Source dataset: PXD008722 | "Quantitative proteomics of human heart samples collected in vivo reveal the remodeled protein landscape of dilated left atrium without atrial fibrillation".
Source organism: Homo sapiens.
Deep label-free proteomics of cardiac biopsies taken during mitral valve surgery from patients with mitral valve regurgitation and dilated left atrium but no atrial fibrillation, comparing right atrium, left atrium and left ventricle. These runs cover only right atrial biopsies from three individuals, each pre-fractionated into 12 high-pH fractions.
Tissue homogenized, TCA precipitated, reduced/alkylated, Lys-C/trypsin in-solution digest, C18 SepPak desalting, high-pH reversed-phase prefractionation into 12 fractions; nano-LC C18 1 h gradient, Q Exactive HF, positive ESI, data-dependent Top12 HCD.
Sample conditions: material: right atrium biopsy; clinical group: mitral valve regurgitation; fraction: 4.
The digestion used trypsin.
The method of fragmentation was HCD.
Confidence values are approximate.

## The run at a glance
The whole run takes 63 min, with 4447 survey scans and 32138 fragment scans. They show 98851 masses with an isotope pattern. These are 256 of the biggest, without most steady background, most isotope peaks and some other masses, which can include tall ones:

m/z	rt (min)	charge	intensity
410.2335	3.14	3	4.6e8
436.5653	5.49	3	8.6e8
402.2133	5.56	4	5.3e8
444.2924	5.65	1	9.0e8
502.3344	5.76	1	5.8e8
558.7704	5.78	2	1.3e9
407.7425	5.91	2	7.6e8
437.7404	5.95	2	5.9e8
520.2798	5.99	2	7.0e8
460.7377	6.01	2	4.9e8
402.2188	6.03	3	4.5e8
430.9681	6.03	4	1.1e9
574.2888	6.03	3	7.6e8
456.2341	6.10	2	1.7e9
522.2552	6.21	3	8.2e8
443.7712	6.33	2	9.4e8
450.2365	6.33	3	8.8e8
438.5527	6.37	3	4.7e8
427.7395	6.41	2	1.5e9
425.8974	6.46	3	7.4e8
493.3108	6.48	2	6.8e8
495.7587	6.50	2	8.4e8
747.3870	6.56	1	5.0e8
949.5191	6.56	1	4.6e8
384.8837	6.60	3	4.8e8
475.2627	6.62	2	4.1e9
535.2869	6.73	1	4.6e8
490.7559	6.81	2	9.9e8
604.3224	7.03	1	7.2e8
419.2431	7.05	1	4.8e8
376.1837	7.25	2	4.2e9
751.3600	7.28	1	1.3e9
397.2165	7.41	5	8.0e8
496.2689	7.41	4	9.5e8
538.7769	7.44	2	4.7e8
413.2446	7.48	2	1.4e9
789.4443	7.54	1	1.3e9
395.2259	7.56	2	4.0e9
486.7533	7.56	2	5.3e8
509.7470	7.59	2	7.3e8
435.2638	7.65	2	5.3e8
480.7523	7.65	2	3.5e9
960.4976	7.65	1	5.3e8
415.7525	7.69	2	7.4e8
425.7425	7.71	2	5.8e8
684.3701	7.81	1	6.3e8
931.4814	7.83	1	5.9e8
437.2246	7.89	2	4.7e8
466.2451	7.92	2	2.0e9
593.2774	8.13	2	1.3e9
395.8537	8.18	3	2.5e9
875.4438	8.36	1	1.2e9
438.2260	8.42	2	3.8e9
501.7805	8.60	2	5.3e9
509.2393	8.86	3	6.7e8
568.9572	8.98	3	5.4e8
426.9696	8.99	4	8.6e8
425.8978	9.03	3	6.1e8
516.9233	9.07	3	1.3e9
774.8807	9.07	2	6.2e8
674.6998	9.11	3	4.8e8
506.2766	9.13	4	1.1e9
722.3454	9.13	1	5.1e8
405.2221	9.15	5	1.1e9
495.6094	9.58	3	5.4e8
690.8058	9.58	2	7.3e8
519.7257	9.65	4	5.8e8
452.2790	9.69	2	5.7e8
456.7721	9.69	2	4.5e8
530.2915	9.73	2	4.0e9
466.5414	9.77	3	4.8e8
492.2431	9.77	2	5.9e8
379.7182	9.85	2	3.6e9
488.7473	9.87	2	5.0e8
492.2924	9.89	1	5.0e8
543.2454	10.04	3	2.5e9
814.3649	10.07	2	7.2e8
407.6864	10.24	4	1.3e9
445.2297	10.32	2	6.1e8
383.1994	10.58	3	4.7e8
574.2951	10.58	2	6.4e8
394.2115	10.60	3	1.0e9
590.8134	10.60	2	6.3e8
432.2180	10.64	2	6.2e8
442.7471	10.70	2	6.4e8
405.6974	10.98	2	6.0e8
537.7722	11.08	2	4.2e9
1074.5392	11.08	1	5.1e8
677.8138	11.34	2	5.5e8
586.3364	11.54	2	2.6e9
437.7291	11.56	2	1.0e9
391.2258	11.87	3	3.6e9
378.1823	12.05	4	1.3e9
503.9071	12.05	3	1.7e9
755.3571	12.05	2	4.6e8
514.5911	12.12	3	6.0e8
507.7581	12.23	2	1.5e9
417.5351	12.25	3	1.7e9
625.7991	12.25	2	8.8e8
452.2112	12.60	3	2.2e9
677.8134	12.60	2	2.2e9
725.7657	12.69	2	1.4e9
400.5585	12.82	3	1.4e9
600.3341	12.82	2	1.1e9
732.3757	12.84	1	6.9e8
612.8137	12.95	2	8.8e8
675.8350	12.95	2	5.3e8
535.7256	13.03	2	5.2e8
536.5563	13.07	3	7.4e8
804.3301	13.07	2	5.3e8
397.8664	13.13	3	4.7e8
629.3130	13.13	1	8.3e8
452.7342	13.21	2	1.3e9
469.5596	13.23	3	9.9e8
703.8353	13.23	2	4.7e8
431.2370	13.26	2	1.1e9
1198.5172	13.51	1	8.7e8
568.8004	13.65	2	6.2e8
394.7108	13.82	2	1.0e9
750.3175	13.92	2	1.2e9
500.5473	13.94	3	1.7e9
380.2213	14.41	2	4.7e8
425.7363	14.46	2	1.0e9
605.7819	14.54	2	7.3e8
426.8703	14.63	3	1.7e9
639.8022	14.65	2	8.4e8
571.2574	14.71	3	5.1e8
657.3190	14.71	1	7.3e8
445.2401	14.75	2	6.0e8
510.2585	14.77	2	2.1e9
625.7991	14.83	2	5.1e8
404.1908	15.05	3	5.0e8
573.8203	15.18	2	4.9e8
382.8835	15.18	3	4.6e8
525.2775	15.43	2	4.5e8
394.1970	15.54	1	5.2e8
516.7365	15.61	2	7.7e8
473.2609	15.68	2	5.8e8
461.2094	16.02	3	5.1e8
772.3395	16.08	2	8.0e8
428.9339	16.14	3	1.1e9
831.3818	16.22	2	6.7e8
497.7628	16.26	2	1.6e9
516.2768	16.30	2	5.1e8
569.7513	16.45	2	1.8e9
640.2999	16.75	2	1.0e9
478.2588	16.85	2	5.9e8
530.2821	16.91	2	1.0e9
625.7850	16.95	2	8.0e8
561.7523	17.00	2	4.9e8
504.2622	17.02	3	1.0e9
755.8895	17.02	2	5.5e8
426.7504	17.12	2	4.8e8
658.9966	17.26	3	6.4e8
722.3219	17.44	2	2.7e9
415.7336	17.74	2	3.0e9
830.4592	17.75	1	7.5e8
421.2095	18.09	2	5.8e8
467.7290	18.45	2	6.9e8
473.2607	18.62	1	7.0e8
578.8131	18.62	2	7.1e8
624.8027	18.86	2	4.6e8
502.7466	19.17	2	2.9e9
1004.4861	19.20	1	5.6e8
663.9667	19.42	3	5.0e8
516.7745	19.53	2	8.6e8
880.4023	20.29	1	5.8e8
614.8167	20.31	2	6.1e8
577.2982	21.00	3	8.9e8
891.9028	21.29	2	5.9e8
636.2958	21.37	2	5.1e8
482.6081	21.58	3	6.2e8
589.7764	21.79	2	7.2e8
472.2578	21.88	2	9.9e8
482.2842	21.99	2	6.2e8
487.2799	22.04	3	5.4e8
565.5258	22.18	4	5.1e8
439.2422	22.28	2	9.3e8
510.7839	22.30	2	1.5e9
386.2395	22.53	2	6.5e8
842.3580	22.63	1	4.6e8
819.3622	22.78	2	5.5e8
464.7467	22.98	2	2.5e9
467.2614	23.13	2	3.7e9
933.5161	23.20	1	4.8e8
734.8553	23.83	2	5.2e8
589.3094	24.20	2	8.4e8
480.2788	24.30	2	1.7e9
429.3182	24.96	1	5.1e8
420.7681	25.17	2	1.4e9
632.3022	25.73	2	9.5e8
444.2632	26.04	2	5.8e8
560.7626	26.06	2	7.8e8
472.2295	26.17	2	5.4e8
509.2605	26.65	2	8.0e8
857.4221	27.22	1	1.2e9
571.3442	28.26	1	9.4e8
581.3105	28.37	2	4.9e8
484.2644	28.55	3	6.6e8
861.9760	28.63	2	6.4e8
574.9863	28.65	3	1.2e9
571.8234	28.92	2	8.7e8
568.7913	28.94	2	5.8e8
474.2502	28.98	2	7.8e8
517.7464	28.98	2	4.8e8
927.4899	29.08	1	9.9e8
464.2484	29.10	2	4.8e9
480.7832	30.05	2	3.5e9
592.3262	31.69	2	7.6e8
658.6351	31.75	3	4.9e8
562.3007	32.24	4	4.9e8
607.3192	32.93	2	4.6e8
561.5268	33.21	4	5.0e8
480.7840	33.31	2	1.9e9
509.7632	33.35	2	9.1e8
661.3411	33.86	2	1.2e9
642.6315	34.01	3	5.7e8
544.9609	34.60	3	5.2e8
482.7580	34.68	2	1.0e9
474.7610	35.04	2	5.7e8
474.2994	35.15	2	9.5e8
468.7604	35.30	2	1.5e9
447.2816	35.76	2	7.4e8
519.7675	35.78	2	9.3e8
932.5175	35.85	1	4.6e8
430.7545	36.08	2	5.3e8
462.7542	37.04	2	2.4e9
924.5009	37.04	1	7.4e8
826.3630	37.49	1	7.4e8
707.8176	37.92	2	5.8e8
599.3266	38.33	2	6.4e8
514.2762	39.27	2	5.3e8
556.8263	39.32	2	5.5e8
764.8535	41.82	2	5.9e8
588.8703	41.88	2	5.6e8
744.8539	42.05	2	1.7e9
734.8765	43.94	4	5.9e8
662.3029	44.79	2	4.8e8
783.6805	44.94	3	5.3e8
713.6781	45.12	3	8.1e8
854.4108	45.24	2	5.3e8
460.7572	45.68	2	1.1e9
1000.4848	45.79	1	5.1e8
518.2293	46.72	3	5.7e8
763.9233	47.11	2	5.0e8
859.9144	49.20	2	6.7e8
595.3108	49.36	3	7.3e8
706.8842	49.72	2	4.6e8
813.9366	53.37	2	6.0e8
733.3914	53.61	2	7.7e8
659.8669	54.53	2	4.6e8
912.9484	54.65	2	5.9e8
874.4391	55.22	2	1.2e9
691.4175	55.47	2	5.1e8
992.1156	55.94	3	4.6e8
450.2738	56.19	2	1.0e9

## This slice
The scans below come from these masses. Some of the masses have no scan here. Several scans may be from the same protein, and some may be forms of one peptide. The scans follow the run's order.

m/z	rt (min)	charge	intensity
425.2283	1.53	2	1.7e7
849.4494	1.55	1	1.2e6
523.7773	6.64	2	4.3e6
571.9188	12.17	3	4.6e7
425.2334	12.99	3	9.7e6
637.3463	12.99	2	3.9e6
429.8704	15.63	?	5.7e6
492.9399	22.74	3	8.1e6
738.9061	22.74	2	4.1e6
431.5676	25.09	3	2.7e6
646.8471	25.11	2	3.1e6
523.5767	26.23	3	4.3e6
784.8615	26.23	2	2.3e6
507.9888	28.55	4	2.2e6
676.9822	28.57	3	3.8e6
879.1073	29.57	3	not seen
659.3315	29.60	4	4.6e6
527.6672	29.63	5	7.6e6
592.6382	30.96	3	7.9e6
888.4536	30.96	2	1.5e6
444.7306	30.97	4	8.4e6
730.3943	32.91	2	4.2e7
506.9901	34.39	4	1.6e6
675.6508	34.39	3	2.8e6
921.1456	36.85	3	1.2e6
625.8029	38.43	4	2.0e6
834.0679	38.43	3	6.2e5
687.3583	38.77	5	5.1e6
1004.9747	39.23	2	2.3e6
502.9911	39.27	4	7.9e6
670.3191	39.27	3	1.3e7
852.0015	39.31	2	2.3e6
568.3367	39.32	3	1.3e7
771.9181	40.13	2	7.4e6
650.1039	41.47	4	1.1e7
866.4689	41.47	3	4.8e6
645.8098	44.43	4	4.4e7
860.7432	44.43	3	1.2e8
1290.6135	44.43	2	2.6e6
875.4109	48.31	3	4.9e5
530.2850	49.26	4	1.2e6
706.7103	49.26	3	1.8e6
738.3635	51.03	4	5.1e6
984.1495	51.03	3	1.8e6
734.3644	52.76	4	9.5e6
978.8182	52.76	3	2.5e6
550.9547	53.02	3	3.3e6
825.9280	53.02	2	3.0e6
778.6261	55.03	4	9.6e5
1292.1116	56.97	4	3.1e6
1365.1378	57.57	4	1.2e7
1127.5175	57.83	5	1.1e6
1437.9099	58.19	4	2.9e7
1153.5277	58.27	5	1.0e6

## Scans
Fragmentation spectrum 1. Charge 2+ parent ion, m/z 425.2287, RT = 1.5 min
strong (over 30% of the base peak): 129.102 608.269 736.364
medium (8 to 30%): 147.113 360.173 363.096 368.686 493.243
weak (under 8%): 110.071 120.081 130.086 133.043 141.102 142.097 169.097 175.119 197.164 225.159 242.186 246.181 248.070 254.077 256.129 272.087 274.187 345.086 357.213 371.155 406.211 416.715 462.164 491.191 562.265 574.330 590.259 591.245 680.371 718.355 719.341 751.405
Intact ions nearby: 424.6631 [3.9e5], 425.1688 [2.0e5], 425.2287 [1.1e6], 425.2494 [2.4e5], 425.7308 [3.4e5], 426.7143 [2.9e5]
First choice: IKDSC[Carbamidomethyl]VK
Reliability: 0.99
Peak annotations:
* 129.102 = y1-H2O
* 130.086 = y1-NH3
* 133.043 = Imm-C(cam)
* 147.113 = y1
* 225.159 = b2-NH3
* 242.186 = b2
* 246.181 = y2
* 248.070 = internal-SC[Carbamidomethyl]
* 345.086 = internal-DSC[Carbamidomethyl]-H2O
* 357.213 = b3
* 360.173 = y6-NH3++
* 363.096 = internal-DSC[Carbamidomethyl]
* 368.686 = y6++
* 406.211 = y3
* 416.715 = prec-NH3++
* 462.164 = internal-DSC[Carbamidomethyl]V
* 491.191 = internal-KDSC[Carbamidomethyl]
* 493.243 = y4
* 590.259 = y5-H2O
* 591.245 = y5-NH3
* 608.269 = y5
* 718.355 = y6-H2O
* 719.341 = y6-NH3
* 736.364 = y6

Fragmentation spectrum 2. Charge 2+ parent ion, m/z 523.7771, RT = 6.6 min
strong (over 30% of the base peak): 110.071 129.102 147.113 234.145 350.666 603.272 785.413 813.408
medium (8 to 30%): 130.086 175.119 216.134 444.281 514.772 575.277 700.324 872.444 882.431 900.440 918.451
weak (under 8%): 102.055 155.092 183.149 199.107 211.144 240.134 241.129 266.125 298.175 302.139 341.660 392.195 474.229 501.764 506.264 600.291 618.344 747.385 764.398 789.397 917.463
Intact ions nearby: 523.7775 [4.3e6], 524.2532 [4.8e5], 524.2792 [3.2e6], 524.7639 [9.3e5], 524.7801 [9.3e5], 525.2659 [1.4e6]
First choice: TRESEPLSK
Reliability: 0.99
Peak annotations:
* 102.055 = Imm-E
* 129.102 = y1-H2O
* 130.086 = y1-NH3
* 147.113 = y1
* 183.149 = internal-PL-CO
* 211.144 = internal-PL
* 216.134 = y2-H2O
* 234.145 = y2
* 241.129 = b2-NH3
* 298.175 = internal-PLS
* 302.139 = b5++
* 341.660 = b6-H2O++
* 350.666 = b6++
* 444.281 = y4
* 474.229 = b4
* 514.772 = prec-H2O++
* 575.277 = a5
* 603.272 = b5
* 700.324 = b6
* 785.413 = a7
* 789.397 = y7
* 813.408 = b7
* 872.444 = a8
* 882.431 = b8-H2O
* 900.440 = b8

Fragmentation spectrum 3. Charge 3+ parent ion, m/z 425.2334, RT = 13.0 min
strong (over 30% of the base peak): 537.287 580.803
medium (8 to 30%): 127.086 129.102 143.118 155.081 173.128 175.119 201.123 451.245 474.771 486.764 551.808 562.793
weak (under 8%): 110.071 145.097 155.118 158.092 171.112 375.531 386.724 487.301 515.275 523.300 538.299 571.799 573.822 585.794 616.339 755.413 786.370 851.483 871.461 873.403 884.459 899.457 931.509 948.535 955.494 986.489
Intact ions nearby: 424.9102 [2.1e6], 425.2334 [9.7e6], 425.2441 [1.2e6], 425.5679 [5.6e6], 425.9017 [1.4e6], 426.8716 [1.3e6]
First choice: LSTAEREQALR
Reliability: 0.99
Peak annotations:
* 158.092 = y1-NH3
* 173.128 = a2
* 175.119 = y1
* 201.123 = b2
* 386.724 = y6++
* 451.245 = y7++
* 486.764 = y8++
* 487.301 = y4
* 537.287 = y9++
* 571.799 = y10-H2O++
* 580.803 = y10++
* 616.339 = y5
* 755.413 = y6-NH3
* 884.459 = y7-NH3
* 955.494 = y8-NH3
* 986.489 = b9

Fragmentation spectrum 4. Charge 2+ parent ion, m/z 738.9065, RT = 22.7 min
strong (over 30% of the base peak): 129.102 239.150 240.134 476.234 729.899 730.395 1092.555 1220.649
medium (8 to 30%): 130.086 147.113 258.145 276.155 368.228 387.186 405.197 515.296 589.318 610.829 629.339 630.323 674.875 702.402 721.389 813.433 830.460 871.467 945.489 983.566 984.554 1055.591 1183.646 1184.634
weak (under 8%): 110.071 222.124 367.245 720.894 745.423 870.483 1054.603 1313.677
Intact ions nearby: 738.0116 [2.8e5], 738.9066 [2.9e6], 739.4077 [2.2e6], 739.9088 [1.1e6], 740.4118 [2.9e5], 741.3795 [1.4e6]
First choice: QKKFDQLLAEEK
Reliability: 0.99
Peak annotations:
* 129.102 = y1-H2O
* 130.086 = y1-NH3
* 147.113 = y1
* 239.150 = b2-H2O
* 240.134 = b2-NH3
* 258.145 = y2-H2O
* 276.155 = y2
* 367.245 = b3-H2O
* 368.228 = b3-NH3
* 387.186 = y3-H2O
* 405.197 = y3
* 476.234 = y4
* 515.296 = b4-NH3
* 589.318 = y5
* 610.829 = y10++
* 629.339 = b5-H2O
* 630.323 = b5-NH3
* 674.875 = y11++
* 702.402 = y6
* 729.899 = prec-H2O++
* 730.395 = prec-NH3++
* 813.433 = y7-NH3
* 830.460 = y7
* 870.483 = b7-H2O
* 871.467 = b7-NH3
* 945.489 = y8
* 983.566 = b8-H2O
* 984.554 = b8-NH3
* 1054.603 = b9-H2O
* 1055.591 = b9-NH3
* 1092.555 = y9
* 1183.646 = b10-H2O
* 1184.634 = b10-NH3
* 1220.649 = y10
* 1313.677 = b11-NH3

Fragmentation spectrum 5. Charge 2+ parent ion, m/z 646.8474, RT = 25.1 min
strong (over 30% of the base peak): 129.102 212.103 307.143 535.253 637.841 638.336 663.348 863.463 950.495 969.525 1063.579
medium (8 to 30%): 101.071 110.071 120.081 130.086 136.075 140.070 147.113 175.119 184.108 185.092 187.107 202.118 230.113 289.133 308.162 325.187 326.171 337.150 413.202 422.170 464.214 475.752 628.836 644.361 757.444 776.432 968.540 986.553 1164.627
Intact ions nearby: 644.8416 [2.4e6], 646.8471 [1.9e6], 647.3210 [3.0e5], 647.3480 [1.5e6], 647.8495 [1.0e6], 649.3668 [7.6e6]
First choice: QTLSSLKLDC[Carbamidomethyl]K
Reliability: 0.99
Peak annotations:
* 101.071 = a1
* 129.102 = y1-H2O
* 130.086 = y1-NH3
* 147.113 = y1
* 202.118 = a2
* 212.103 = b2-H2O
* 230.113 = b2
* 289.133 = y2-H2O
* 307.143 = y2
* 325.187 = b3-H2O
* 326.171 = b3-NH3
* 413.202 = b4-NH3
* 422.170 = y3
* 475.752 = y8++
* 535.253 = y4
* 637.841 = prec-H2O++
* 638.336 = prec-NH3++
* 663.348 = y5
* 776.432 = y6
* 863.463 = y7
* 950.495 = y8
* 968.540 = b9-H2O
* 969.525 = b9-NH3
* 986.553 = b9
* 1063.579 = y9
* 1164.627 = y10

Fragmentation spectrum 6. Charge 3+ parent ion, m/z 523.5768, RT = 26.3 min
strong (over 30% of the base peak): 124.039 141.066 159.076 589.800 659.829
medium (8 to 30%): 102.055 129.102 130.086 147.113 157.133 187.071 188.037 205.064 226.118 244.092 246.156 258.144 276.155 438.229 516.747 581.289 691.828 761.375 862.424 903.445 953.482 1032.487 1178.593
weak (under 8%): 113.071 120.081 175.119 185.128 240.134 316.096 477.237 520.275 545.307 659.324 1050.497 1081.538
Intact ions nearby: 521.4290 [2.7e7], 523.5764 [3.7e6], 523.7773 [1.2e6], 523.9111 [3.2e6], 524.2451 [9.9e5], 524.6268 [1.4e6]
First choice: GEGM[Oxidation]PQYRNPFEK
Reliability: 0.99
Peak annotations:
* 102.055 = Imm-E
* 120.081 = Imm-F
* 129.102 = y1-H2O
* 130.086 = y1-NH3
* 147.113 = y1
* 159.076 = a2
* 187.071 = b2
* 205.064 = internal-GM[Oxidation]
* 226.118 = internal-PQ
* 244.092 = b3
* 258.144 = y2-H2O
* 276.155 = y2
* 520.275 = y4
* 581.289 = y9-NH3++
* 589.800 = y9++
* 659.324 = internal-PQYRN
* 659.829 = y11-CH4SO++
* 691.828 = y11++
* 953.482 = y7
* 1081.538 = y8
* 1178.593 = y9

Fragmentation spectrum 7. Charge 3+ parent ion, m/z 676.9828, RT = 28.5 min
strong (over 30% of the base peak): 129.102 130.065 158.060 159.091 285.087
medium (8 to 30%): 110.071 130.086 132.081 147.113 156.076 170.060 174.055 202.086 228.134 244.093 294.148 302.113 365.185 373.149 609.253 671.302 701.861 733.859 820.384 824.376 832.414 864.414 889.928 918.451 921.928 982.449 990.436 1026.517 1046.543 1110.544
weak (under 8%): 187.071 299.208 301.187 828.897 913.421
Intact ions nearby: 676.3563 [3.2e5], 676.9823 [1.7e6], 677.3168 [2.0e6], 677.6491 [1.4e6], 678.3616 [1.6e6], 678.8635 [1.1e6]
First choice: WDAW[Trp->Kynurenin]NELKGTSKEDAM[Oxidation]K
Reliability: 0.90
Peak annotations:
* 129.102 = y1-H2O
* 130.086 = y1-NH3
* 147.113 = y1
* 159.091 = Imm-W
* 187.071 = internal-DA
* 244.093 = internal-NE
* 294.148 = y2
* 299.208 = internal-LKG
* 301.187 = y3-CH4SO
* 302.113 = b2
* 365.185 = y3
* 373.149 = b3
* 609.253 = y5
* 671.302 = prec-NH3+++
* 701.861 = y13-CH4SO++
* 733.859 = y13++
* 820.384 = y14-NH3++
* 824.376 = y7
* 828.897 = y14++
* 832.414 = y15-CH4SO++
* 864.414 = y15++
* 889.928 = y16-CH4SO++
* 913.421 = y16-NH3++
* 918.451 = y9-CH4SO
* 921.928 = y16++
* 982.449 = y9
* 1046.543 = y10-CH4SO
* 1110.544 = y10

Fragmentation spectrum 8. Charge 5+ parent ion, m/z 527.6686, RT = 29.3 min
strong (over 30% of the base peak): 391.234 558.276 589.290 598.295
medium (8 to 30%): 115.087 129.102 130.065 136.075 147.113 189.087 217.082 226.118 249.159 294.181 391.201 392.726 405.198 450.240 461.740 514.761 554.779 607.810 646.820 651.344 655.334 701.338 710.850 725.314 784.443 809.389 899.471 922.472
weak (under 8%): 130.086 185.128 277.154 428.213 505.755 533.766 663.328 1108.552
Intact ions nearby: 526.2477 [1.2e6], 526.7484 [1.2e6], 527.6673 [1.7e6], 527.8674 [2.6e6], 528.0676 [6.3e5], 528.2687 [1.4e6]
First choice: IDRGETHLWSPQVSEDGKAHPFK
Reliability: 0.99
Peak annotations:
* 129.102 = y1-H2O
* 130.086 = y1-NH3
* 147.113 = y1
* 189.087 = internal-SE-CO
* 217.082 = internal-SE
* 226.118 = internal-PQ
* 277.154 = y2-NH3
* 294.181 = y2
* 391.234 = y3
* 392.726 = y7++
* 405.198 = b7++
* 450.240 = y8++
* 461.740 = b8++
* 505.755 = y9-H2O++
* 514.761 = y9++
* 554.779 = b9++
* 558.276 = y10++
* 589.290 = b10-H2O++
* 598.295 = b10++
* 607.810 = y11++
* 646.820 = b11++
* 663.328 = y12-NH3++
* 710.850 = b12++
* 784.443 = y7
* 809.389 = b7
* 899.471 = y8
* 922.472 = b8
* 1108.552 = b9

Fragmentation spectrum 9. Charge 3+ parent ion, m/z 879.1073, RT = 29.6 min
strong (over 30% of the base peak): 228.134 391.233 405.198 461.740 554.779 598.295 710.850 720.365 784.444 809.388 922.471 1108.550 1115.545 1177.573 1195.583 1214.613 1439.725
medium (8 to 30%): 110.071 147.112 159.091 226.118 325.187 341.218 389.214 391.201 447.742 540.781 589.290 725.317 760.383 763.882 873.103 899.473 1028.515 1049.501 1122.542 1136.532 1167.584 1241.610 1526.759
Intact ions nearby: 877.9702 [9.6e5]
First choice: IDRGETHLWSPQVSEDGKAHPFK with an M+1 precursor
Reliability: 0.99
Peak annotations:
* 110.071 = Imm-H
* 147.112 = y1
* 159.091 = Imm-W
* 226.118 = internal-PQ
* 228.134 = internal-QV
* 325.187 = internal-PQV
* 391.233 = y3
* 405.198 = b7++
* 461.740 = b8++
* 554.779 = b9++
* 589.290 = b10-H2O++
* 598.295 = b10++
* 710.850 = b12++
* 720.365 = y13++
* 760.383 = b13++
* 763.882 = y14++
* 784.444 = y7
* 809.388 = b7
* 873.103 = prec-NH3+++
* 899.473 = y8
* 922.471 = b8
* 1028.515 = y9
* 1108.550 = b9
* 1115.545 = y10
* 1122.542 = b20++
* 1167.584 = a10
* 1177.573 = b10-H2O
* 1195.583 = b10
* 1214.613 = y11
* 1439.725 = y13
* 1526.759 = y14

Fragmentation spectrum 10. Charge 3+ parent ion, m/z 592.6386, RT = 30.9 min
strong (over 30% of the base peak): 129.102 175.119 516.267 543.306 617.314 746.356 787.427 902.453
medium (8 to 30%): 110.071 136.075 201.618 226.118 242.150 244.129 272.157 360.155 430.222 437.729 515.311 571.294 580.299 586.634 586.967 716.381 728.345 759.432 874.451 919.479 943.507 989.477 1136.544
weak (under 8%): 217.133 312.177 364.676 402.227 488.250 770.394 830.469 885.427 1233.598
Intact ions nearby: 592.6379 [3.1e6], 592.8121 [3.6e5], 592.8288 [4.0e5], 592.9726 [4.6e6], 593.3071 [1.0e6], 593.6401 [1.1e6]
First choice: RC[Carbamidomethyl]ILPFDKETGFHR
Reliability: 0.99
Peak annotations:
* 110.071 = Imm-H
* 175.119 = y1
* 244.129 = internal-DK
* 272.157 = b4++
* 312.177 = y2
* 360.155 = internal-PFD
* 364.676 = y6-H2O++
* 402.227 = a3
* 430.222 = b3
* 437.729 = y7++
* 488.250 = internal-PFDK
* 515.311 = a4
* 516.267 = y4
* 543.306 = b4
* 571.294 = b9-H2O++
* 580.299 = b9++
* 586.634 = prec-H2O+++
* 586.967 = prec-NH3+++
* 617.314 = y5
* 728.345 = y6-H2O
* 746.356 = y6
* 759.432 = a6
* 770.394 = b6-NH3
* 787.427 = b6
* 874.451 = y7
* 885.427 = b7-NH3
* 902.453 = b7
* 989.477 = y8
* 1136.544 = y9
* 1233.598 = y10

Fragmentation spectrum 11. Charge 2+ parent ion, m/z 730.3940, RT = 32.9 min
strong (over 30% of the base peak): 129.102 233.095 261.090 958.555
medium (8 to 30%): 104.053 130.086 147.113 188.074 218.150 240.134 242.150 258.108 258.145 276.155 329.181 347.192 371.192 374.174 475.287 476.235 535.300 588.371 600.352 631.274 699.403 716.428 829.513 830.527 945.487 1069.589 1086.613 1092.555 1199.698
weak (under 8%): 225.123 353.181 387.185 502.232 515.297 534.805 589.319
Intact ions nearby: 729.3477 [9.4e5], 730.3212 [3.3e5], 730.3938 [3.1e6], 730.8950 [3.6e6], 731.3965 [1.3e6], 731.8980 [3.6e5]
First choice: MEIQEIQLKEAK
Reliability: 0.90
Peak annotations:
* 104.053 = Imm-M
* 129.102 = y1-H2O
* 130.086 = y1-NH3
* 147.113 = y1
* 218.150 = y2
* 233.095 = a2
* 240.134 = internal-KE-H2O
* 242.150 = internal-IQ
* 258.108 = internal-QE
* 258.145 = internal-KE
* 261.090 = b2
* 329.181 = y3-H2O
* 347.192 = y3
* 353.181 = internal-EIQ-H2O
* 371.192 = internal-EIQ
* 374.174 = b3
* 475.287 = y4
* 502.232 = b4
* 534.805 = y9-H2O++
* 535.300 = y9-NH3++
* 588.371 = y5
* 600.352 = y10++
* 631.274 = b5
* 699.403 = y6-NH3
* 716.428 = y6
* 829.513 = y7
* 958.555 = y8
* 1069.589 = y9-NH3
* 1086.613 = y9
* 1199.698 = y10

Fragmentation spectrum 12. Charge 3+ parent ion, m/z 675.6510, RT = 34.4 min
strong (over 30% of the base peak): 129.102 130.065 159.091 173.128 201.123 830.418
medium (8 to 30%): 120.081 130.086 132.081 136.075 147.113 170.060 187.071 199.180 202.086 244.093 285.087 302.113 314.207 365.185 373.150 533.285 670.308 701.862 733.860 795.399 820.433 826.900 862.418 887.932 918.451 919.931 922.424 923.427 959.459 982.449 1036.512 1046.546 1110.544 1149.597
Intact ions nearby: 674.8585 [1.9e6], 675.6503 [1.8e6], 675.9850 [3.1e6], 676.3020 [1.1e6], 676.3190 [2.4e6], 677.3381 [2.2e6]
Against scan 7, the neutral mass is about 4.00 Da lighter. Shared peaks include scan 7's b2, b3, y1, y3, y9, y10 and y13++. Shifted by that mass, divided by the ion's charge: scan 7's y14++ to 826.900, y15++ to 862.418, y16++ to 919.931.
First choice: WDAWNELKGTSKEDAM[Oxidation]K
Reliability: 0.99
Peak annotations:
* 129.102 = y1-H2O
* 130.086 = y1-NH3
* 147.113 = y1
* 159.091 = Imm-W
* 302.113 = b2
* 365.185 = y3
* 373.150 = b3
* 701.862 = y13-CH4SO++
* 733.860 = y13++
* 826.900 = y14++
* 830.418 = y15-CH4SO++
* 862.418 = y15++
* 887.932 = y16-CH4SO++
* 918.451 = y9-CH4SO
* 919.931 = y16++
* 982.449 = y9
* 1046.546 = y10-CH4SO
* 1110.544 = y10

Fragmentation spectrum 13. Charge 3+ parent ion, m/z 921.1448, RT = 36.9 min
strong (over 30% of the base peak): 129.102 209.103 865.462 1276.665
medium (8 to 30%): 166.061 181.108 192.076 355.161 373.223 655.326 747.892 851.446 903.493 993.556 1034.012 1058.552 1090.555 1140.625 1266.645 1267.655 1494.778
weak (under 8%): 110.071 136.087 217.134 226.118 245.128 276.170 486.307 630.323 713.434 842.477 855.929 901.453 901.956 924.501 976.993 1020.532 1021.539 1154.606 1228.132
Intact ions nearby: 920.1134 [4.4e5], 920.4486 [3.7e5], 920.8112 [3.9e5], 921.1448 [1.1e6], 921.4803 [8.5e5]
First choice: AHPFKINLESEPQEFKPIGTAHNR with an M+1 precursor
Reliability: 0.99
Peak annotations:
* 110.071 = Imm-H
* 181.108 = a2
* 209.103 = b2
* 217.134 = internal-PF-CO
* 226.118 = internal-PQ
* 245.128 = internal-PF
* 276.170 = internal-FK
* 355.161 = internal-EPQ
* 373.223 = internal-PFK
* 486.307 = internal-PFKI
* 630.323 = internal-PQEFK
* 655.326 = y6
* 713.434 = internal-PFKINL
* 747.892 = y13++
* 851.446 = y22+++
* 855.929 = y15++
* 865.462 = y8
* 976.993 = y17++
* 993.556 = y9
* 1034.012 = y18++
* 1090.555 = y19++
* 1140.625 = y10
* 1154.606 = y20++
* 1228.132 = y21++
* 1266.645 = b11
* 1267.655 = y22-H2O++
* 1276.665 = y22++
* 1494.778 = y13

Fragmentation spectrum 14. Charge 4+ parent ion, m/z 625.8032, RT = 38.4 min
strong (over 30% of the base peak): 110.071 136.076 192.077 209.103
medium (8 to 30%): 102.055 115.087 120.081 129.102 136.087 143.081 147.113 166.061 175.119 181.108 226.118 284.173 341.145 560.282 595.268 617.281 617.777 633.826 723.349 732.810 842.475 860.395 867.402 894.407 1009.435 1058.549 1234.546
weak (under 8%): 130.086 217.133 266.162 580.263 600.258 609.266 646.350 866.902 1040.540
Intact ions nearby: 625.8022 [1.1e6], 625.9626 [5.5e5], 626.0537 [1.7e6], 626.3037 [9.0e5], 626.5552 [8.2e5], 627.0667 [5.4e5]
First choice: AHPFKINLESEPQDGNYFEHK
Reliability: 0.90
Peak annotations:
* 102.055 = Imm-E
* 110.071 = Imm-H
* 120.081 = Imm-F
* 129.102 = y1-H2O
* 130.086 = y1-NH3
* 136.076 = Imm-Y
* 147.113 = y1
* 181.108 = a2
* 209.103 = b2
* 226.118 = internal-PQ
* 266.162 = y2-H2O
* 284.173 = y2
* 341.145 = internal-PQD
* 560.282 = y4
* 609.266 = y10-NH3++
* 617.777 = y10++
* 633.826 = b11++
* 723.349 = y5
* 894.407 = y7
* 1009.435 = y8
* 1234.546 = y10

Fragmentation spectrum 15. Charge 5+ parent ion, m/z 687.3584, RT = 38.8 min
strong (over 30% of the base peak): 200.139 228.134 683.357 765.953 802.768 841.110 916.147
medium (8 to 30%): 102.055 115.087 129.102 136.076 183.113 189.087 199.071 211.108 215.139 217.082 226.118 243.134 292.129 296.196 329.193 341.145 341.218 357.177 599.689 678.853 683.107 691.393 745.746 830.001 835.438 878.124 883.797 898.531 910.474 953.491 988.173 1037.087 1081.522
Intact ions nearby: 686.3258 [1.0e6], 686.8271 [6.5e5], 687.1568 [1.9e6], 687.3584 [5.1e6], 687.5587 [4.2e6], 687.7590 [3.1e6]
First choice: INLESEPQDGNYFEHKHNIRPKPFVIPGR with an M+1 precursor
Reliability: 0.90
Peak annotations:
* 102.055 = Imm-E
* 136.076 = Imm-Y
* 189.087 = internal-ES-CO
* 199.071 = internal-ES-H2O
* 200.139 = a2
* 211.108 = b2-NH3
* 215.139 = internal-LE-CO
* 217.082 = internal-ES
* 226.118 = internal-PQ
* 228.134 = b2
* 243.134 = internal-LE
* 329.193 = y3
* 341.145 = internal-PQD
* 341.218 = b3
* 357.177 = internal-NLE
* 691.393 = y17+++
* 745.746 = y18+++
* 765.953 = y13++
* 802.768 = y20+++
* 830.001 = y14++
* 841.110 = y21+++
* 883.797 = y22+++
* 898.531 = y15++
* 916.147 = y23+++
* 988.173 = y25+++

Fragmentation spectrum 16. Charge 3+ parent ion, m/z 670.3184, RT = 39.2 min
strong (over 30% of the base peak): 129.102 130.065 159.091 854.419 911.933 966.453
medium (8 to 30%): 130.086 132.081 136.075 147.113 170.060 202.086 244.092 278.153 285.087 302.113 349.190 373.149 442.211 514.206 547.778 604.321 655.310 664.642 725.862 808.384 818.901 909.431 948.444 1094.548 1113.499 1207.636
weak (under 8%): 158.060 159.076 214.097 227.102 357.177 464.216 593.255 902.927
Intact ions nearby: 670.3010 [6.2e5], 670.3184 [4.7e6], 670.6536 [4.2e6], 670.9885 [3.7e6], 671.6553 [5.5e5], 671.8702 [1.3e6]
Against scan 12, this peptide measures about 16.00 Da lighter. Recurring here: that scan's b2, b3 and y1. Shifted by that mass, divided by the ion's charge: that scan's y3 to 349.190, y9 to 966.453, y10 to 1094.548, y13++ to 725.862, y14++ to 818.901.
First choice: WDAWNELKGTSKEDAMK
Reliability: 0.99
Peak annotations:
* 129.102 = y1-H2O
* 130.086 = y1-NH3
* 147.113 = y1
* 159.076 = internal-GT
* 159.091 = Imm-W
* 244.092 = internal-NE
* 278.153 = y2
* 302.113 = b2
* 349.190 = y3
* 357.177 = internal-NEL
* 373.149 = b3
* 464.216 = y4
* 547.778 = y10++
* 593.255 = y5
* 604.321 = y11++
* 664.642 = prec-NH3+++
* 725.862 = y13++
* 808.384 = y7
* 818.901 = y14++
* 854.419 = y15++
* 902.927 = y16-H2O++
* 909.431 = y8
* 911.933 = y16++
* 948.444 = y9-H2O
* 966.453 = y9
* 1094.548 = y10
* 1207.636 = y11

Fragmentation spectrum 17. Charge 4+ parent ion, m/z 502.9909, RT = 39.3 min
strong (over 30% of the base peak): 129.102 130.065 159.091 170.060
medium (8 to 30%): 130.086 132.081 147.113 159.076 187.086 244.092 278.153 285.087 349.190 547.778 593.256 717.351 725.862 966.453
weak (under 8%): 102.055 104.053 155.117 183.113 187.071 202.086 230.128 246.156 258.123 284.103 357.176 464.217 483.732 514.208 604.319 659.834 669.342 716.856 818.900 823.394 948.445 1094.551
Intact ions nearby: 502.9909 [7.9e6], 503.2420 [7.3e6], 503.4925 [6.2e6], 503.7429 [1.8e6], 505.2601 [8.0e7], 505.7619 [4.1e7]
The same neutral mass as scan 16, in a different charge state and at about the same time. Recurring here: that scan's y4, y5, y9, y10, y10++, y11++, y13++ and y14++.
First choice: WDAWNELKGTSKEDAMK
Reliability: 0.99
Peak annotations:
* 102.055 = Imm-E
* 104.053 = Imm-M
* 129.102 = y1-H2O
* 130.086 = y1-NH3
* 147.113 = y1
* 159.076 = internal-GT
* 159.091 = Imm-W
* 187.071 = internal-DA
* 230.128 = internal-AW-CO
* 244.092 = internal-NE
* 258.123 = internal-AW
* 278.153 = y2
* 284.103 = b2-H2O
* 349.190 = y3
* 357.176 = internal-NEL
* 464.217 = y4
* 483.732 = y9++
* 547.778 = y10++
* 593.256 = y5
* 604.319 = y11++
* 659.834 = y12-H2O++
* 716.856 = y13-H2O++
* 717.351 = y13-NH3++
* 725.862 = y13++
* 818.900 = y14++
* 948.445 = y9-H2O
* 966.453 = y9
* 1094.551 = y10

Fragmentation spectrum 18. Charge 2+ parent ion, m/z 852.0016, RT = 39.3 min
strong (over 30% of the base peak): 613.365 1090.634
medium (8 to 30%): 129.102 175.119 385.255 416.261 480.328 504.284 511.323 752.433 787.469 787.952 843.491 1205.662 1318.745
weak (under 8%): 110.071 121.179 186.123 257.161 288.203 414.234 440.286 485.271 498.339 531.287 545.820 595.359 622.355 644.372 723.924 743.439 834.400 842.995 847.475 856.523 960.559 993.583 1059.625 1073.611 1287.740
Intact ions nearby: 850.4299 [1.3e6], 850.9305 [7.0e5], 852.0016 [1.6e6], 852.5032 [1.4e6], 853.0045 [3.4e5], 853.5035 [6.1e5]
First choice: KAGKLDPHLVLDQLR
Reliability: 0.99
Peak annotations:
* 110.071 = Imm-H
* 175.119 = y1
* 186.123 = internal-GK
* 257.161 = b3
* 288.203 = y2
* 385.255 = b4
* 414.234 = internal-GKLD
* 416.261 = y3
* 480.328 = b5-H2O
* 498.339 = b5
* 531.287 = y4
* 545.820 = y9++
* 595.359 = b6-H2O
* 613.365 = b6
* 644.372 = y5
* 723.924 = y12++
* 743.439 = y6
* 752.433 = y13++
* 787.952 = y14++
* 842.995 = prec-H2O++
* 843.491 = prec-NH3++
* 847.475 = b8
* 856.523 = y7
* 960.559 = b9
* 993.583 = y8
* 1059.625 = b10
* 1073.611 = y9-NH3
* 1090.634 = y9
* 1205.662 = y10
* 1287.740 = b12
* 1318.745 = y11

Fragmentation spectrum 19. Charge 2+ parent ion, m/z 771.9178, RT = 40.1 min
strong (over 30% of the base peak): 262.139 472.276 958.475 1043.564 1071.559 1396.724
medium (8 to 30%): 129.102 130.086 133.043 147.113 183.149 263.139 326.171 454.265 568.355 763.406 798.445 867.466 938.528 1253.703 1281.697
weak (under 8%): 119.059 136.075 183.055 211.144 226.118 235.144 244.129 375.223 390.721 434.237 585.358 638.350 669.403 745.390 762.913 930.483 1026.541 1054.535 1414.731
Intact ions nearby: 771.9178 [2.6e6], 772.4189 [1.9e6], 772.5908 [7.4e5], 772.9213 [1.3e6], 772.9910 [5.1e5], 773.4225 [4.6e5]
First choice: RLNLATEC[Carbamidomethyl]LPLDK
Reliability: 0.99
Peak annotations:
* 129.102 = y1-H2O
* 130.086 = y1-NH3
* 133.043 = Imm-C(cam)
* 147.113 = y1
* 183.149 = internal-LP-CO
* 211.144 = internal-LP
* 244.129 = y2-H2O
* 262.139 = y2
* 326.171 = internal-PLD
* 375.223 = y3
* 390.721 = b7-H2O++
* 454.265 = y4-H2O
* 472.276 = y4
* 568.355 = b5
* 585.358 = y5
* 669.403 = b6
* 745.390 = y6
* 762.913 = prec-H2O++
* 763.406 = prec-NH3++
* 798.445 = b7
* 930.483 = a8
* 958.475 = b8
* 1043.564 = a9
* 1054.535 = b9-NH3
* 1071.559 = b9
* 1253.703 = a11
* 1281.697 = b11
* 1396.724 = b12

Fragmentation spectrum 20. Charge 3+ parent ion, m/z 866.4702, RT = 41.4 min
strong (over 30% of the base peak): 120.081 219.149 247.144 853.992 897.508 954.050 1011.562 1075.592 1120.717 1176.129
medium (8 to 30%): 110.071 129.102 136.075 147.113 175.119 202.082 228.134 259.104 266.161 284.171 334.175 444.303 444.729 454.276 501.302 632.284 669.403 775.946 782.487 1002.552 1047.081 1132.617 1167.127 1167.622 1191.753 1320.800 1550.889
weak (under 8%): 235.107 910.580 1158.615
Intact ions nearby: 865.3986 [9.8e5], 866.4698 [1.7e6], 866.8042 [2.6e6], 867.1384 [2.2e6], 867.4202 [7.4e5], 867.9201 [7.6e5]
First choice: VFSNGADLSGVTEEAPLKLSKAVHK
Reliability: 0.99
Peak annotations:
* 110.071 = Imm-H
* 120.081 = Imm-F
* 129.102 = y1-H2O
* 147.113 = y1
* 202.082 = internal-SN
* 219.149 = a2
* 235.107 = internal-FS
* 247.144 = b2
* 259.104 = internal-SNG
* 266.161 = y2-H2O
* 284.171 = y2
* 334.175 = b3
* 454.276 = y4
* 669.403 = y6
* 775.946 = y14++
* 782.487 = y7
* 853.992 = y16++
* 897.508 = y17++
* 910.580 = y8
* 954.050 = y18++
* 1002.552 = y19-H2O++
* 1011.562 = y19++
* 1047.081 = y20++
* 1075.592 = y21++
* 1120.717 = y10
* 1132.617 = y22++
* 1167.127 = y23-H2O++
* 1167.622 = y23-NH3++
* 1176.129 = y23++
* 1191.753 = y11
* 1320.800 = y12
* 1550.889 = y14

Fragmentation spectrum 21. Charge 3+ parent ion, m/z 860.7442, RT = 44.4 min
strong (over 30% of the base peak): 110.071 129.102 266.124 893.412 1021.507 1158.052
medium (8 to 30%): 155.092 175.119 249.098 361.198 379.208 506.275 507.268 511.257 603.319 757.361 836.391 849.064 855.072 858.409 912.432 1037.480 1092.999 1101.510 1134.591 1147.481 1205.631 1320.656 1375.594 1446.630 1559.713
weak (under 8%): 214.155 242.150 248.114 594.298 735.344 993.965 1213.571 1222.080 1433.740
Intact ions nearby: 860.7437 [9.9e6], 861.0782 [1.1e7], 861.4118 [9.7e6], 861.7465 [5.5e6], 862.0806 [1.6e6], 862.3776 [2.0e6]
First choice: HQIQSYTC[Carbamidomethyl]EIDALKGTNDSLMR
Reliability: 0.99
Peak annotations:
* 110.071 = Imm-H
* 175.119 = y1
* 214.155 = internal-QI-CO
* 242.150 = internal-QI
* 248.114 = b2-H2O
* 249.098 = b2-NH3
* 266.124 = b2
* 361.198 = b3-H2O
* 379.208 = b3
* 506.275 = y4
* 507.268 = b4
* 511.257 = y9++
* 594.298 = b5
* 603.319 = y11++
* 735.344 = y6
* 757.361 = b6
* 836.391 = y7
* 855.072 = prec-NH3+++
* 858.409 = b7
* 893.412 = y8
* 912.432 = y16++
* 993.965 = y17++
* 1021.507 = y9
* 1037.480 = y18++
* 1092.999 = y19-NH3++
* 1101.510 = y19++
* 1134.591 = y10
* 1147.481 = b9
* 1158.052 = y20++
* 1205.631 = y11
* 1213.571 = y21-NH3++
* 1222.080 = y21++
* 1320.656 = y12
* 1375.594 = b11
* 1433.740 = y13
* 1446.630 = b12
* 1559.713 = b13

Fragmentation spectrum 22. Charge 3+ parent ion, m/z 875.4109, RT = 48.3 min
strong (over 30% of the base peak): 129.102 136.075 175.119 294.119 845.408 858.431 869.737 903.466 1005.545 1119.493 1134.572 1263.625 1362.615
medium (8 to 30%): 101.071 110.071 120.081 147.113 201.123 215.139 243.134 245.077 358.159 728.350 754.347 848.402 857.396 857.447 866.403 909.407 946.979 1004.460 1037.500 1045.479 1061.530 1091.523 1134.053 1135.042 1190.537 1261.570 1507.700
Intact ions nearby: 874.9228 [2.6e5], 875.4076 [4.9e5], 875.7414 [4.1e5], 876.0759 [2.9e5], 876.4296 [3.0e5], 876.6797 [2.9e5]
First choice: [Formyl]-HQIQSYTC[Carbamidomethyl]EIDALKGTNDSLM[Oxidation]R
Reliability: 0.35
Peak annotations:
* 101.071 = Imm-Q
* 110.071 = Imm-H
* 136.075 = Imm-Y
* 175.119 = y1
* 294.119 = b2
* 358.159 = internal-EID
* 845.408 = y8-CH4SO
* 869.737 = prec-NH3+++
* 909.407 = y8
* 1037.500 = y9
* 1045.479 = y18++

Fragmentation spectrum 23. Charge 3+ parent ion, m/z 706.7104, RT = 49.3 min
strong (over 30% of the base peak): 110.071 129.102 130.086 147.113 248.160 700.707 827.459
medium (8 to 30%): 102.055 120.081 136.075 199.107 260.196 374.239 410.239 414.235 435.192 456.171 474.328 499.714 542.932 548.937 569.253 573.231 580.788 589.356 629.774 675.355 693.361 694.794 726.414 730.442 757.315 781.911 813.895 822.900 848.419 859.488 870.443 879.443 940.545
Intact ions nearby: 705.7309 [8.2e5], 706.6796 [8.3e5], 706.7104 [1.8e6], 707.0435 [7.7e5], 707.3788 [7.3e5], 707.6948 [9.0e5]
First choice: EGKLQHLENELTHDIITK
Reliability: 0.99
Peak annotations:
* 102.055 = a1
* 110.071 = Imm-H
* 129.102 = y1-H2O
* 130.086 = y1-NH3
* 147.113 = y1
* 248.160 = y2
* 410.239 = b4-H2O
* 414.235 = y7++
* 474.328 = y4
* 580.788 = b10-H2O++
* 589.356 = y5
* 675.355 = b6-H2O
* 693.361 = b6
* 700.707 = prec-H2O+++
* 726.414 = y6
* 781.911 = y13++
* 813.895 = b14-H2O++
* 822.900 = b14++
* 827.459 = y7
* 870.443 = b15-H2O++
* 879.443 = b15++
* 940.545 = y8

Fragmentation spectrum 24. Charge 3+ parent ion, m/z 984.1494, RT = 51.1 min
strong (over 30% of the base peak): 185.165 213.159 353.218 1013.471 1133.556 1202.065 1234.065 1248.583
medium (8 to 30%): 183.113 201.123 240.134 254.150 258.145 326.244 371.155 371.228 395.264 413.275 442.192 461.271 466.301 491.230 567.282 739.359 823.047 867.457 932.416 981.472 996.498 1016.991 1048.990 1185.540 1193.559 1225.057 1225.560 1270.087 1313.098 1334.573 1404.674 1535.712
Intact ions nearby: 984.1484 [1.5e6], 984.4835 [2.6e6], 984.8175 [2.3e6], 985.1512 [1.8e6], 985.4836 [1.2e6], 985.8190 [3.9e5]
First choice: VIISAPSADAPM[Oxidation]FVMGVN[Deamidated]HEKYDNSLK
Reliability: 0.90
Peak annotations:
* 183.113 = internal-IS-H2O
* 185.165 = a2
* 201.123 = internal-IS
* 213.159 = b2
* 240.134 = internal-EK-H2O
* 258.145 = internal-EK
* 326.244 = b3
* 371.155 = internal-PSAD
* 395.264 = b4-H2O
* 413.275 = b4
* 442.192 = internal-PSADA
* 461.271 = y4
* 466.301 = b5-H2O
* 491.230 = internal-PM[Oxidation]FV
* 567.282 = y9++
* 739.359 = y6
* 867.457 = y7
* 981.472 = y17-CH4SO++
* 996.498 = y8
* 1013.471 = y17++
* 1016.991 = y18-CH4SO++
* 1048.990 = y18++
* 1133.556 = y9
* 1185.540 = y21++
* 1202.065 = y22-CH4SO++
* 1225.057 = y22-H2O++
* 1225.560 = y22-NH3++
* 1234.065 = y22++
* 1248.583 = y10
* 1313.098 = y24++
* 1404.674 = y12
* 1535.712 = y13

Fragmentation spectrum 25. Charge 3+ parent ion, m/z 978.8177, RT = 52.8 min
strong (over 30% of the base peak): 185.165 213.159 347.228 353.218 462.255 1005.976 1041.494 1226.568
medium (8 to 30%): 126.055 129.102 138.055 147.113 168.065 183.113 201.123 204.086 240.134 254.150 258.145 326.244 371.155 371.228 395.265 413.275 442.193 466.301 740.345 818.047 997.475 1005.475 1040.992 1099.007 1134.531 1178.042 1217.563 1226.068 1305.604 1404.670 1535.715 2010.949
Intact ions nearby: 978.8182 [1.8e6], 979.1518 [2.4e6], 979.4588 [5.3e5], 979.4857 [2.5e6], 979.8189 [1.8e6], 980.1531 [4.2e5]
Compared with scan 24, this peptide measures about 16.00 Da lighter. Shared peaks include that scan's b2, b3, b4, y12 and y13. Shifted by that mass, divided by the ion's charge: scan 24's y17++ to 1005.475, y18++ to 1040.992, y22++ to 1226.068.
First choice: VIISAPSADAPMFVMGVNHEKYDN[Deamidated]SLK
Reliability: 0.98
Peak annotations:
* 129.102 = y1-H2O
* 147.113 = y1
* 183.113 = internal-IS-H2O
* 185.165 = a2
* 201.123 = internal-IS
* 213.159 = b2
* 240.134 = internal-EK-H2O
* 258.145 = internal-EK
* 326.244 = b3
* 347.228 = y3
* 371.155 = internal-PSAD
* 395.265 = b4-H2O
* 413.275 = b4
* 442.193 = internal-PSADA
* 462.255 = y4
* 466.301 = b5-H2O
* 740.345 = y6
* 997.475 = y8
* 1005.475 = y17++
* 1005.976 = y17++ M+1
* 1040.992 = y18++
* 1041.494 = y18++ M+1
* 1134.531 = y9
* 1217.563 = y22-NH3++
* 1226.068 = y22++
* 1404.670 = y12
* 1535.715 = y13

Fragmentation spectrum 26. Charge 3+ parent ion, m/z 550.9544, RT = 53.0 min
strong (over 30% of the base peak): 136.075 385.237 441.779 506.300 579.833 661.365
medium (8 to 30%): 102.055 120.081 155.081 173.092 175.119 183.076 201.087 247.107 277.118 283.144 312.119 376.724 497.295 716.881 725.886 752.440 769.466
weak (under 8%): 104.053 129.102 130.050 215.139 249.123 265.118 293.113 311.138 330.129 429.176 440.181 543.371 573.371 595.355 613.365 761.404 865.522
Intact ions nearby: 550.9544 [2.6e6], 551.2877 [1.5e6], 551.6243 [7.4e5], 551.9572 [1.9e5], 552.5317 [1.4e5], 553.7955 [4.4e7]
First choice: EAEYFELPELVRR
Reliability: 0.99
Peak annotations:
* 102.055 = a1
* 120.081 = Imm-F
* 136.075 = Imm-Y
* 173.092 = a2
* 175.119 = y1
* 183.076 = b2-H2O
* 201.087 = b2
* 249.123 = internal-FE-CO
* 265.118 = internal-EY-CO
* 277.118 = internal-FE
* 283.144 = internal-YF-CO
* 293.113 = internal-EY
* 311.138 = internal-YF
* 312.119 = b3-H2O
* 330.129 = b3
* 376.724 = y6-NH3++
* 385.237 = y6++
* 440.181 = internal-EYF
* 441.779 = y7++
* 497.295 = y8-H2O++
* 506.300 = y8++
* 543.371 = y4
* 579.833 = y9++
* 595.355 = internal-PELVR
* 661.365 = y10++
* 716.881 = y11-H2O++
* 725.886 = y11++
* 752.440 = y6-NH3
* 761.404 = y12++
* 769.466 = y6
* 865.522 = y7-NH3

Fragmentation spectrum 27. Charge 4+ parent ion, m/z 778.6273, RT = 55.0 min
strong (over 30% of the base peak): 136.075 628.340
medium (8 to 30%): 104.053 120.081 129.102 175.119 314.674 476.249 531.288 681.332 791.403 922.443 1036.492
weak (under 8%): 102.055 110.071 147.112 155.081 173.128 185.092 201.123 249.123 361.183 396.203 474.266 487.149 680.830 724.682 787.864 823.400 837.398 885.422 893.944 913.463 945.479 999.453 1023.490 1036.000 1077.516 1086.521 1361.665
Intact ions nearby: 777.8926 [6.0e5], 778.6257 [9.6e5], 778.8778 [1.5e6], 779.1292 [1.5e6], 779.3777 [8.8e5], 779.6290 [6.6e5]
First choice: C[Pyro-carbamidomethyl]DIDIRKDLYANNVLSGGTTMYPGIADR
Reliability: 0.35
Peak annotations:
* 104.053 = Imm-M
* 136.075 = Imm-Y
* 155.081 = internal-PG
* 173.128 = internal-LS-CO
* 175.119 = y1
* 201.123 = internal-LS
* 314.674 = y6++
* 361.183 = y3
* 396.203 = y7++
* 474.266 = y4
* 487.149 = b4
* 531.288 = y5
* 628.340 = y6
* 787.864 = b13++
* 791.403 = y7
* 837.398 = b14++
* 885.422 = b15-NH3++
* 893.944 = b15++
* 922.443 = y8
* 999.453 = b8
* 1023.490 = y9
* 1036.000 = b19-H2O++
* 1036.492 = b19-NH3++
* 1086.521 = b20-H2O++

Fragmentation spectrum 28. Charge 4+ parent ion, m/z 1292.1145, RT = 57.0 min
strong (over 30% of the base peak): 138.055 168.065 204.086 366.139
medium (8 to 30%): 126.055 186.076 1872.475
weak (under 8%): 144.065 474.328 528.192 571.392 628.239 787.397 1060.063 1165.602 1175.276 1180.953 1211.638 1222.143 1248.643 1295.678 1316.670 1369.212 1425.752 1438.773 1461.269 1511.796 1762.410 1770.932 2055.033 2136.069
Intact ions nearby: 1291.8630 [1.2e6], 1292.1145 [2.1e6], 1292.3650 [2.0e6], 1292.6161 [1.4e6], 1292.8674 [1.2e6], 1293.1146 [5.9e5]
First choice: YLGN[Glycan:HexNAc4Hex5]ATAIFFLPDEGKLQHLENELTHDIITK with an M+2 precursor
Reliability: 0.90
Peak annotations:
* 138.055 = HexNAc fragment
* 144.065 = HexNAc fragment
* 168.065 = HexNAc-2H2O
* 186.076 = HexNAc-H2O
* 204.086 = HexNAc
* 366.139 = HexHexNAc
* 474.328 = y4
* 528.192 = Hex2HexNAc
* 787.397 = b8-NH3
* 1165.602 = y20++
* 1180.953 = Y0+++
* 1211.638 = b11
* 1222.143 = y21++
* 1248.643 = Y1+++
* 1295.678 = y22++
* 1369.212 = y23++
* 1425.752 = y12
* 1461.269 = y25++
* 1511.796 = y26++
* 1770.932 = Y0++
* 1872.475 = Y1++
* 2055.033 = Y3++
* 2136.069 = Y4++

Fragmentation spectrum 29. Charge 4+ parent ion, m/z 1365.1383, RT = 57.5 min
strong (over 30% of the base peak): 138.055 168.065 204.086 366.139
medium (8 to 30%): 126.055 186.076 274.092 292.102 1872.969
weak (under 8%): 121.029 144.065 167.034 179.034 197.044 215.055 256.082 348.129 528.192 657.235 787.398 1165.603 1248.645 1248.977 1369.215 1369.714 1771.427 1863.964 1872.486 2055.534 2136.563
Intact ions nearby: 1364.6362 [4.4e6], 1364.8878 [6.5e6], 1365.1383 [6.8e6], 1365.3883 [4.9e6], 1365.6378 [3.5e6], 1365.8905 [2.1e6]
First choice: no confident match

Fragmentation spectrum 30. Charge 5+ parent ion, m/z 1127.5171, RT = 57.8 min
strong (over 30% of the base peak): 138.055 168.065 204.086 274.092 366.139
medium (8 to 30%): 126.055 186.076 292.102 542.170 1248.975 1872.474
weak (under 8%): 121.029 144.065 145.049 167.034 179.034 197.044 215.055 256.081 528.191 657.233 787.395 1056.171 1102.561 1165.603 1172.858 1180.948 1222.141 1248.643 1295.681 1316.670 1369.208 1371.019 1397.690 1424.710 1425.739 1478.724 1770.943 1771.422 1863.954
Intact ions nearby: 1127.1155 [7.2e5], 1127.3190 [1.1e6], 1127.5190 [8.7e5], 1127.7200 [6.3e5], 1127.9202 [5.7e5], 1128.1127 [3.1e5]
First choice: no confident match

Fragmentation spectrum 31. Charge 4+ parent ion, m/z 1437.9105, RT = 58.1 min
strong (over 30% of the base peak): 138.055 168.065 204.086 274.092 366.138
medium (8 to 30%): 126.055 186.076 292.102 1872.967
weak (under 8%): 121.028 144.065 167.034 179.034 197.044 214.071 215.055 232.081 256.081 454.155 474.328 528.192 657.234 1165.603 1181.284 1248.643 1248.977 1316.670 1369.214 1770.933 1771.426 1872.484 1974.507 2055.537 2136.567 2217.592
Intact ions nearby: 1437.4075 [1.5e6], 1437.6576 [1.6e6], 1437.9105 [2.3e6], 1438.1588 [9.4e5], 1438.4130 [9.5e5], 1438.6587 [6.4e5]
First choice: no peptide assigned

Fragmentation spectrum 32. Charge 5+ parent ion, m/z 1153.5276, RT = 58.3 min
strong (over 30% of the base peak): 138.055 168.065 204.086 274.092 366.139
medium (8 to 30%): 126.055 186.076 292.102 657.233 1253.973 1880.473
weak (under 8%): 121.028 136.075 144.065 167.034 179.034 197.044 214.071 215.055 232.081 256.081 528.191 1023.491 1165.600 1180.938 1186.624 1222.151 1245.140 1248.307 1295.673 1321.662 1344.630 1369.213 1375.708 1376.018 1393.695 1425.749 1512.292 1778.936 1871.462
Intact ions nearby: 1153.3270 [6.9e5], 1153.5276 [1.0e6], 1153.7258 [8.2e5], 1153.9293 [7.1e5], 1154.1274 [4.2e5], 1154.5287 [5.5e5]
First choice: unassigned

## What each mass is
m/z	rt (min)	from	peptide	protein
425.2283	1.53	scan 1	IKDSC[Carbamidomethyl]VK	SNX5
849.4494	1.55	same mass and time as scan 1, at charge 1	IKDSC[Carbamidomethyl]VK	SNX5
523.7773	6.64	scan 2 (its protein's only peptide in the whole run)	TRESEPLSK	SLC16A7 (rests on one peptide)
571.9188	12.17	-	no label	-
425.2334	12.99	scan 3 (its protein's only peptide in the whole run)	LSTAEREQALR	CCDC22 (rests on one peptide)
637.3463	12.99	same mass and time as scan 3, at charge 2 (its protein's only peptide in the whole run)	LSTAEREQALR	CCDC22 (rests on one peptide)
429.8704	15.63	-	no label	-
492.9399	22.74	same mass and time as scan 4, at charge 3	QKKFDQLLAEEK	MYH9 (or a close relative)
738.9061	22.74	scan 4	QKKFDQLLAEEK	MYH9 (or a close relative)
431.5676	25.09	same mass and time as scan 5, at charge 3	QTLSSLKLDC[Carbamidomethyl]K	CMAS
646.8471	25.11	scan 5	QTLSSLKLDC[Carbamidomethyl]K	CMAS
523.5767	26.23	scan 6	GEGM[Oxidation]PQYRNPFEK	DNAJA2
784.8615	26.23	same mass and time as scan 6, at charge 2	GEGM[Oxidation]PQYRNPFEK	DNAJA2
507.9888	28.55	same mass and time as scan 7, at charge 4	WDAW[Trp->Kynurenin]NELKGTSKEDAM[Oxidation]K	DBI
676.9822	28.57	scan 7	WDAW[Trp->Kynurenin]NELKGTSKEDAM[Oxidation]K	DBI
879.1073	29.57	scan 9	IDRGETHLWSPQVSEDGKAHPFK with an M+1 precursor	PDLIM3
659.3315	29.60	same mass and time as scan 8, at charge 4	IDRGETHLWSPQVSEDGKAHPFK	PDLIM3
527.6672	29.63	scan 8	IDRGETHLWSPQVSEDGKAHPFK	PDLIM3
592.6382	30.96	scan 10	RC[Carbamidomethyl]ILPFDKETGFHR	SLIRP
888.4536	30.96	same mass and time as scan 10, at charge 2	RC[Carbamidomethyl]ILPFDKETGFHR	SLIRP
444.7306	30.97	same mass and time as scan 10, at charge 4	RC[Carbamidomethyl]ILPFDKETGFHR	SLIRP
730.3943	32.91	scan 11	MEIQEIQLKEAK	TPM1 (or a close relative)
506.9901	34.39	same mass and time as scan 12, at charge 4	WDAWNELKGTSKEDAM[Oxidation]K	DBI
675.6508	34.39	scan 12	WDAWNELKGTSKEDAM[Oxidation]K	DBI
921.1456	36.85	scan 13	AHPFKINLESEPQEFKPIGTAHNR with an M+1 precursor	a variant or close relative of PDLIM3
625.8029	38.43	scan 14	AHPFKINLESEPQDGNYFEHK	PDLIM3
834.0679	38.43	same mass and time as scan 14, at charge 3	AHPFKINLESEPQDGNYFEHK	PDLIM3
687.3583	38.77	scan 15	INLESEPQDGNYFEHKHNIRPKPFVIPGR with an M+1 precursor	PDLIM3
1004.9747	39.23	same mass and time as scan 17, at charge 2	WDAWNELKGTSKEDAMK	DBI
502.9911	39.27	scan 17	WDAWNELKGTSKEDAMK	DBI
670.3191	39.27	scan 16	WDAWNELKGTSKEDAMK	DBI
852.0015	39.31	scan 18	KAGKLDPHLVLDQLR	MYH9
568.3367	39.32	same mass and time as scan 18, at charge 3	KAGKLDPHLVLDQLR	MYH9
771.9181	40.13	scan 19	RLNLATEC[Carbamidomethyl]LPLDK	TRMT10C
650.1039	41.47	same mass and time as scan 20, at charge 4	VFSNGADLSGVTEEAPLKLSKAVHK	SERPINA1
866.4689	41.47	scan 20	VFSNGADLSGVTEEAPLKLSKAVHK	SERPINA1
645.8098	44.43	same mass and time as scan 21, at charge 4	HQIQSYTC[Carbamidomethyl]EIDALKGTNDSLMR	DES
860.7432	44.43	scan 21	HQIQSYTC[Carbamidomethyl]EIDALKGTNDSLMR	DES
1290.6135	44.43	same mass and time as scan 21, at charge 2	HQIQSYTC[Carbamidomethyl]EIDALKGTNDSLMR	DES
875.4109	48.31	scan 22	[Formyl]-HQIQSYTC[Carbamidomethyl]EIDALKGTNDSLM[Oxidation]R (only a guess)	DES, if the peptide is right
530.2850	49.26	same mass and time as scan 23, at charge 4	EGKLQHLENELTHDIITK	SERPINA1
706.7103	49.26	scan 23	EGKLQHLENELTHDIITK	SERPINA1
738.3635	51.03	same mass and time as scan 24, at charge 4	VIISAPSADAPM[Oxidation]FVMGVN[Deamidated]HEKYDNSLK	GAPDH
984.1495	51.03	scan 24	VIISAPSADAPM[Oxidation]FVMGVN[Deamidated]HEKYDNSLK	GAPDH
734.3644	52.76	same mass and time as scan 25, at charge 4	VIISAPSADAPMFVMGVNHEKYDN[Deamidated]SLK	GAPDH
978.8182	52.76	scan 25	VIISAPSADAPMFVMGVNHEKYDN[Deamidated]SLK	GAPDH
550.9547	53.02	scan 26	EAEYFELPELVRR	KCTD12
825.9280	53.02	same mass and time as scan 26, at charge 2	EAEYFELPELVRR	KCTD12
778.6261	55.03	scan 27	C[Pyro-carbamidomethyl]DIDIRKDLYANNVLSGGTTMYPGIADR (only a guess)	ACTC1 (or a close relative), if the peptide is right
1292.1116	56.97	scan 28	YLGN[Glycan:HexNAc4Hex5]ATAIFFLPDEGKLQHLENELTHDIITK with an M+2 precursor	SERPINA1
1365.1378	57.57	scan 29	no label	-
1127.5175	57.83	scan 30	no label	-
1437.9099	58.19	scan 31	no label	-
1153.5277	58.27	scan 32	no label	-

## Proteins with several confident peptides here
- Scans 4 and 18: 2 peptides of Myosin-9 (MYH9, P35579). These scans cover residues 679-693 and 1443-1454 of its 1960 residues. 1 of the peptides could also come from a close relative.
- Scans 8, 9, 13, 14 and 15: 4 peptides of PDZ and LIM domain protein 3 (PDLIM3, Q53GG5) or of its close relatives.
- Scans 20, 23 and 28: 3 peptides of Alpha-1-antitrypsin (SERPINA1, P01009). These scans cover residues 268-298 and 335-359 of its 418 residues.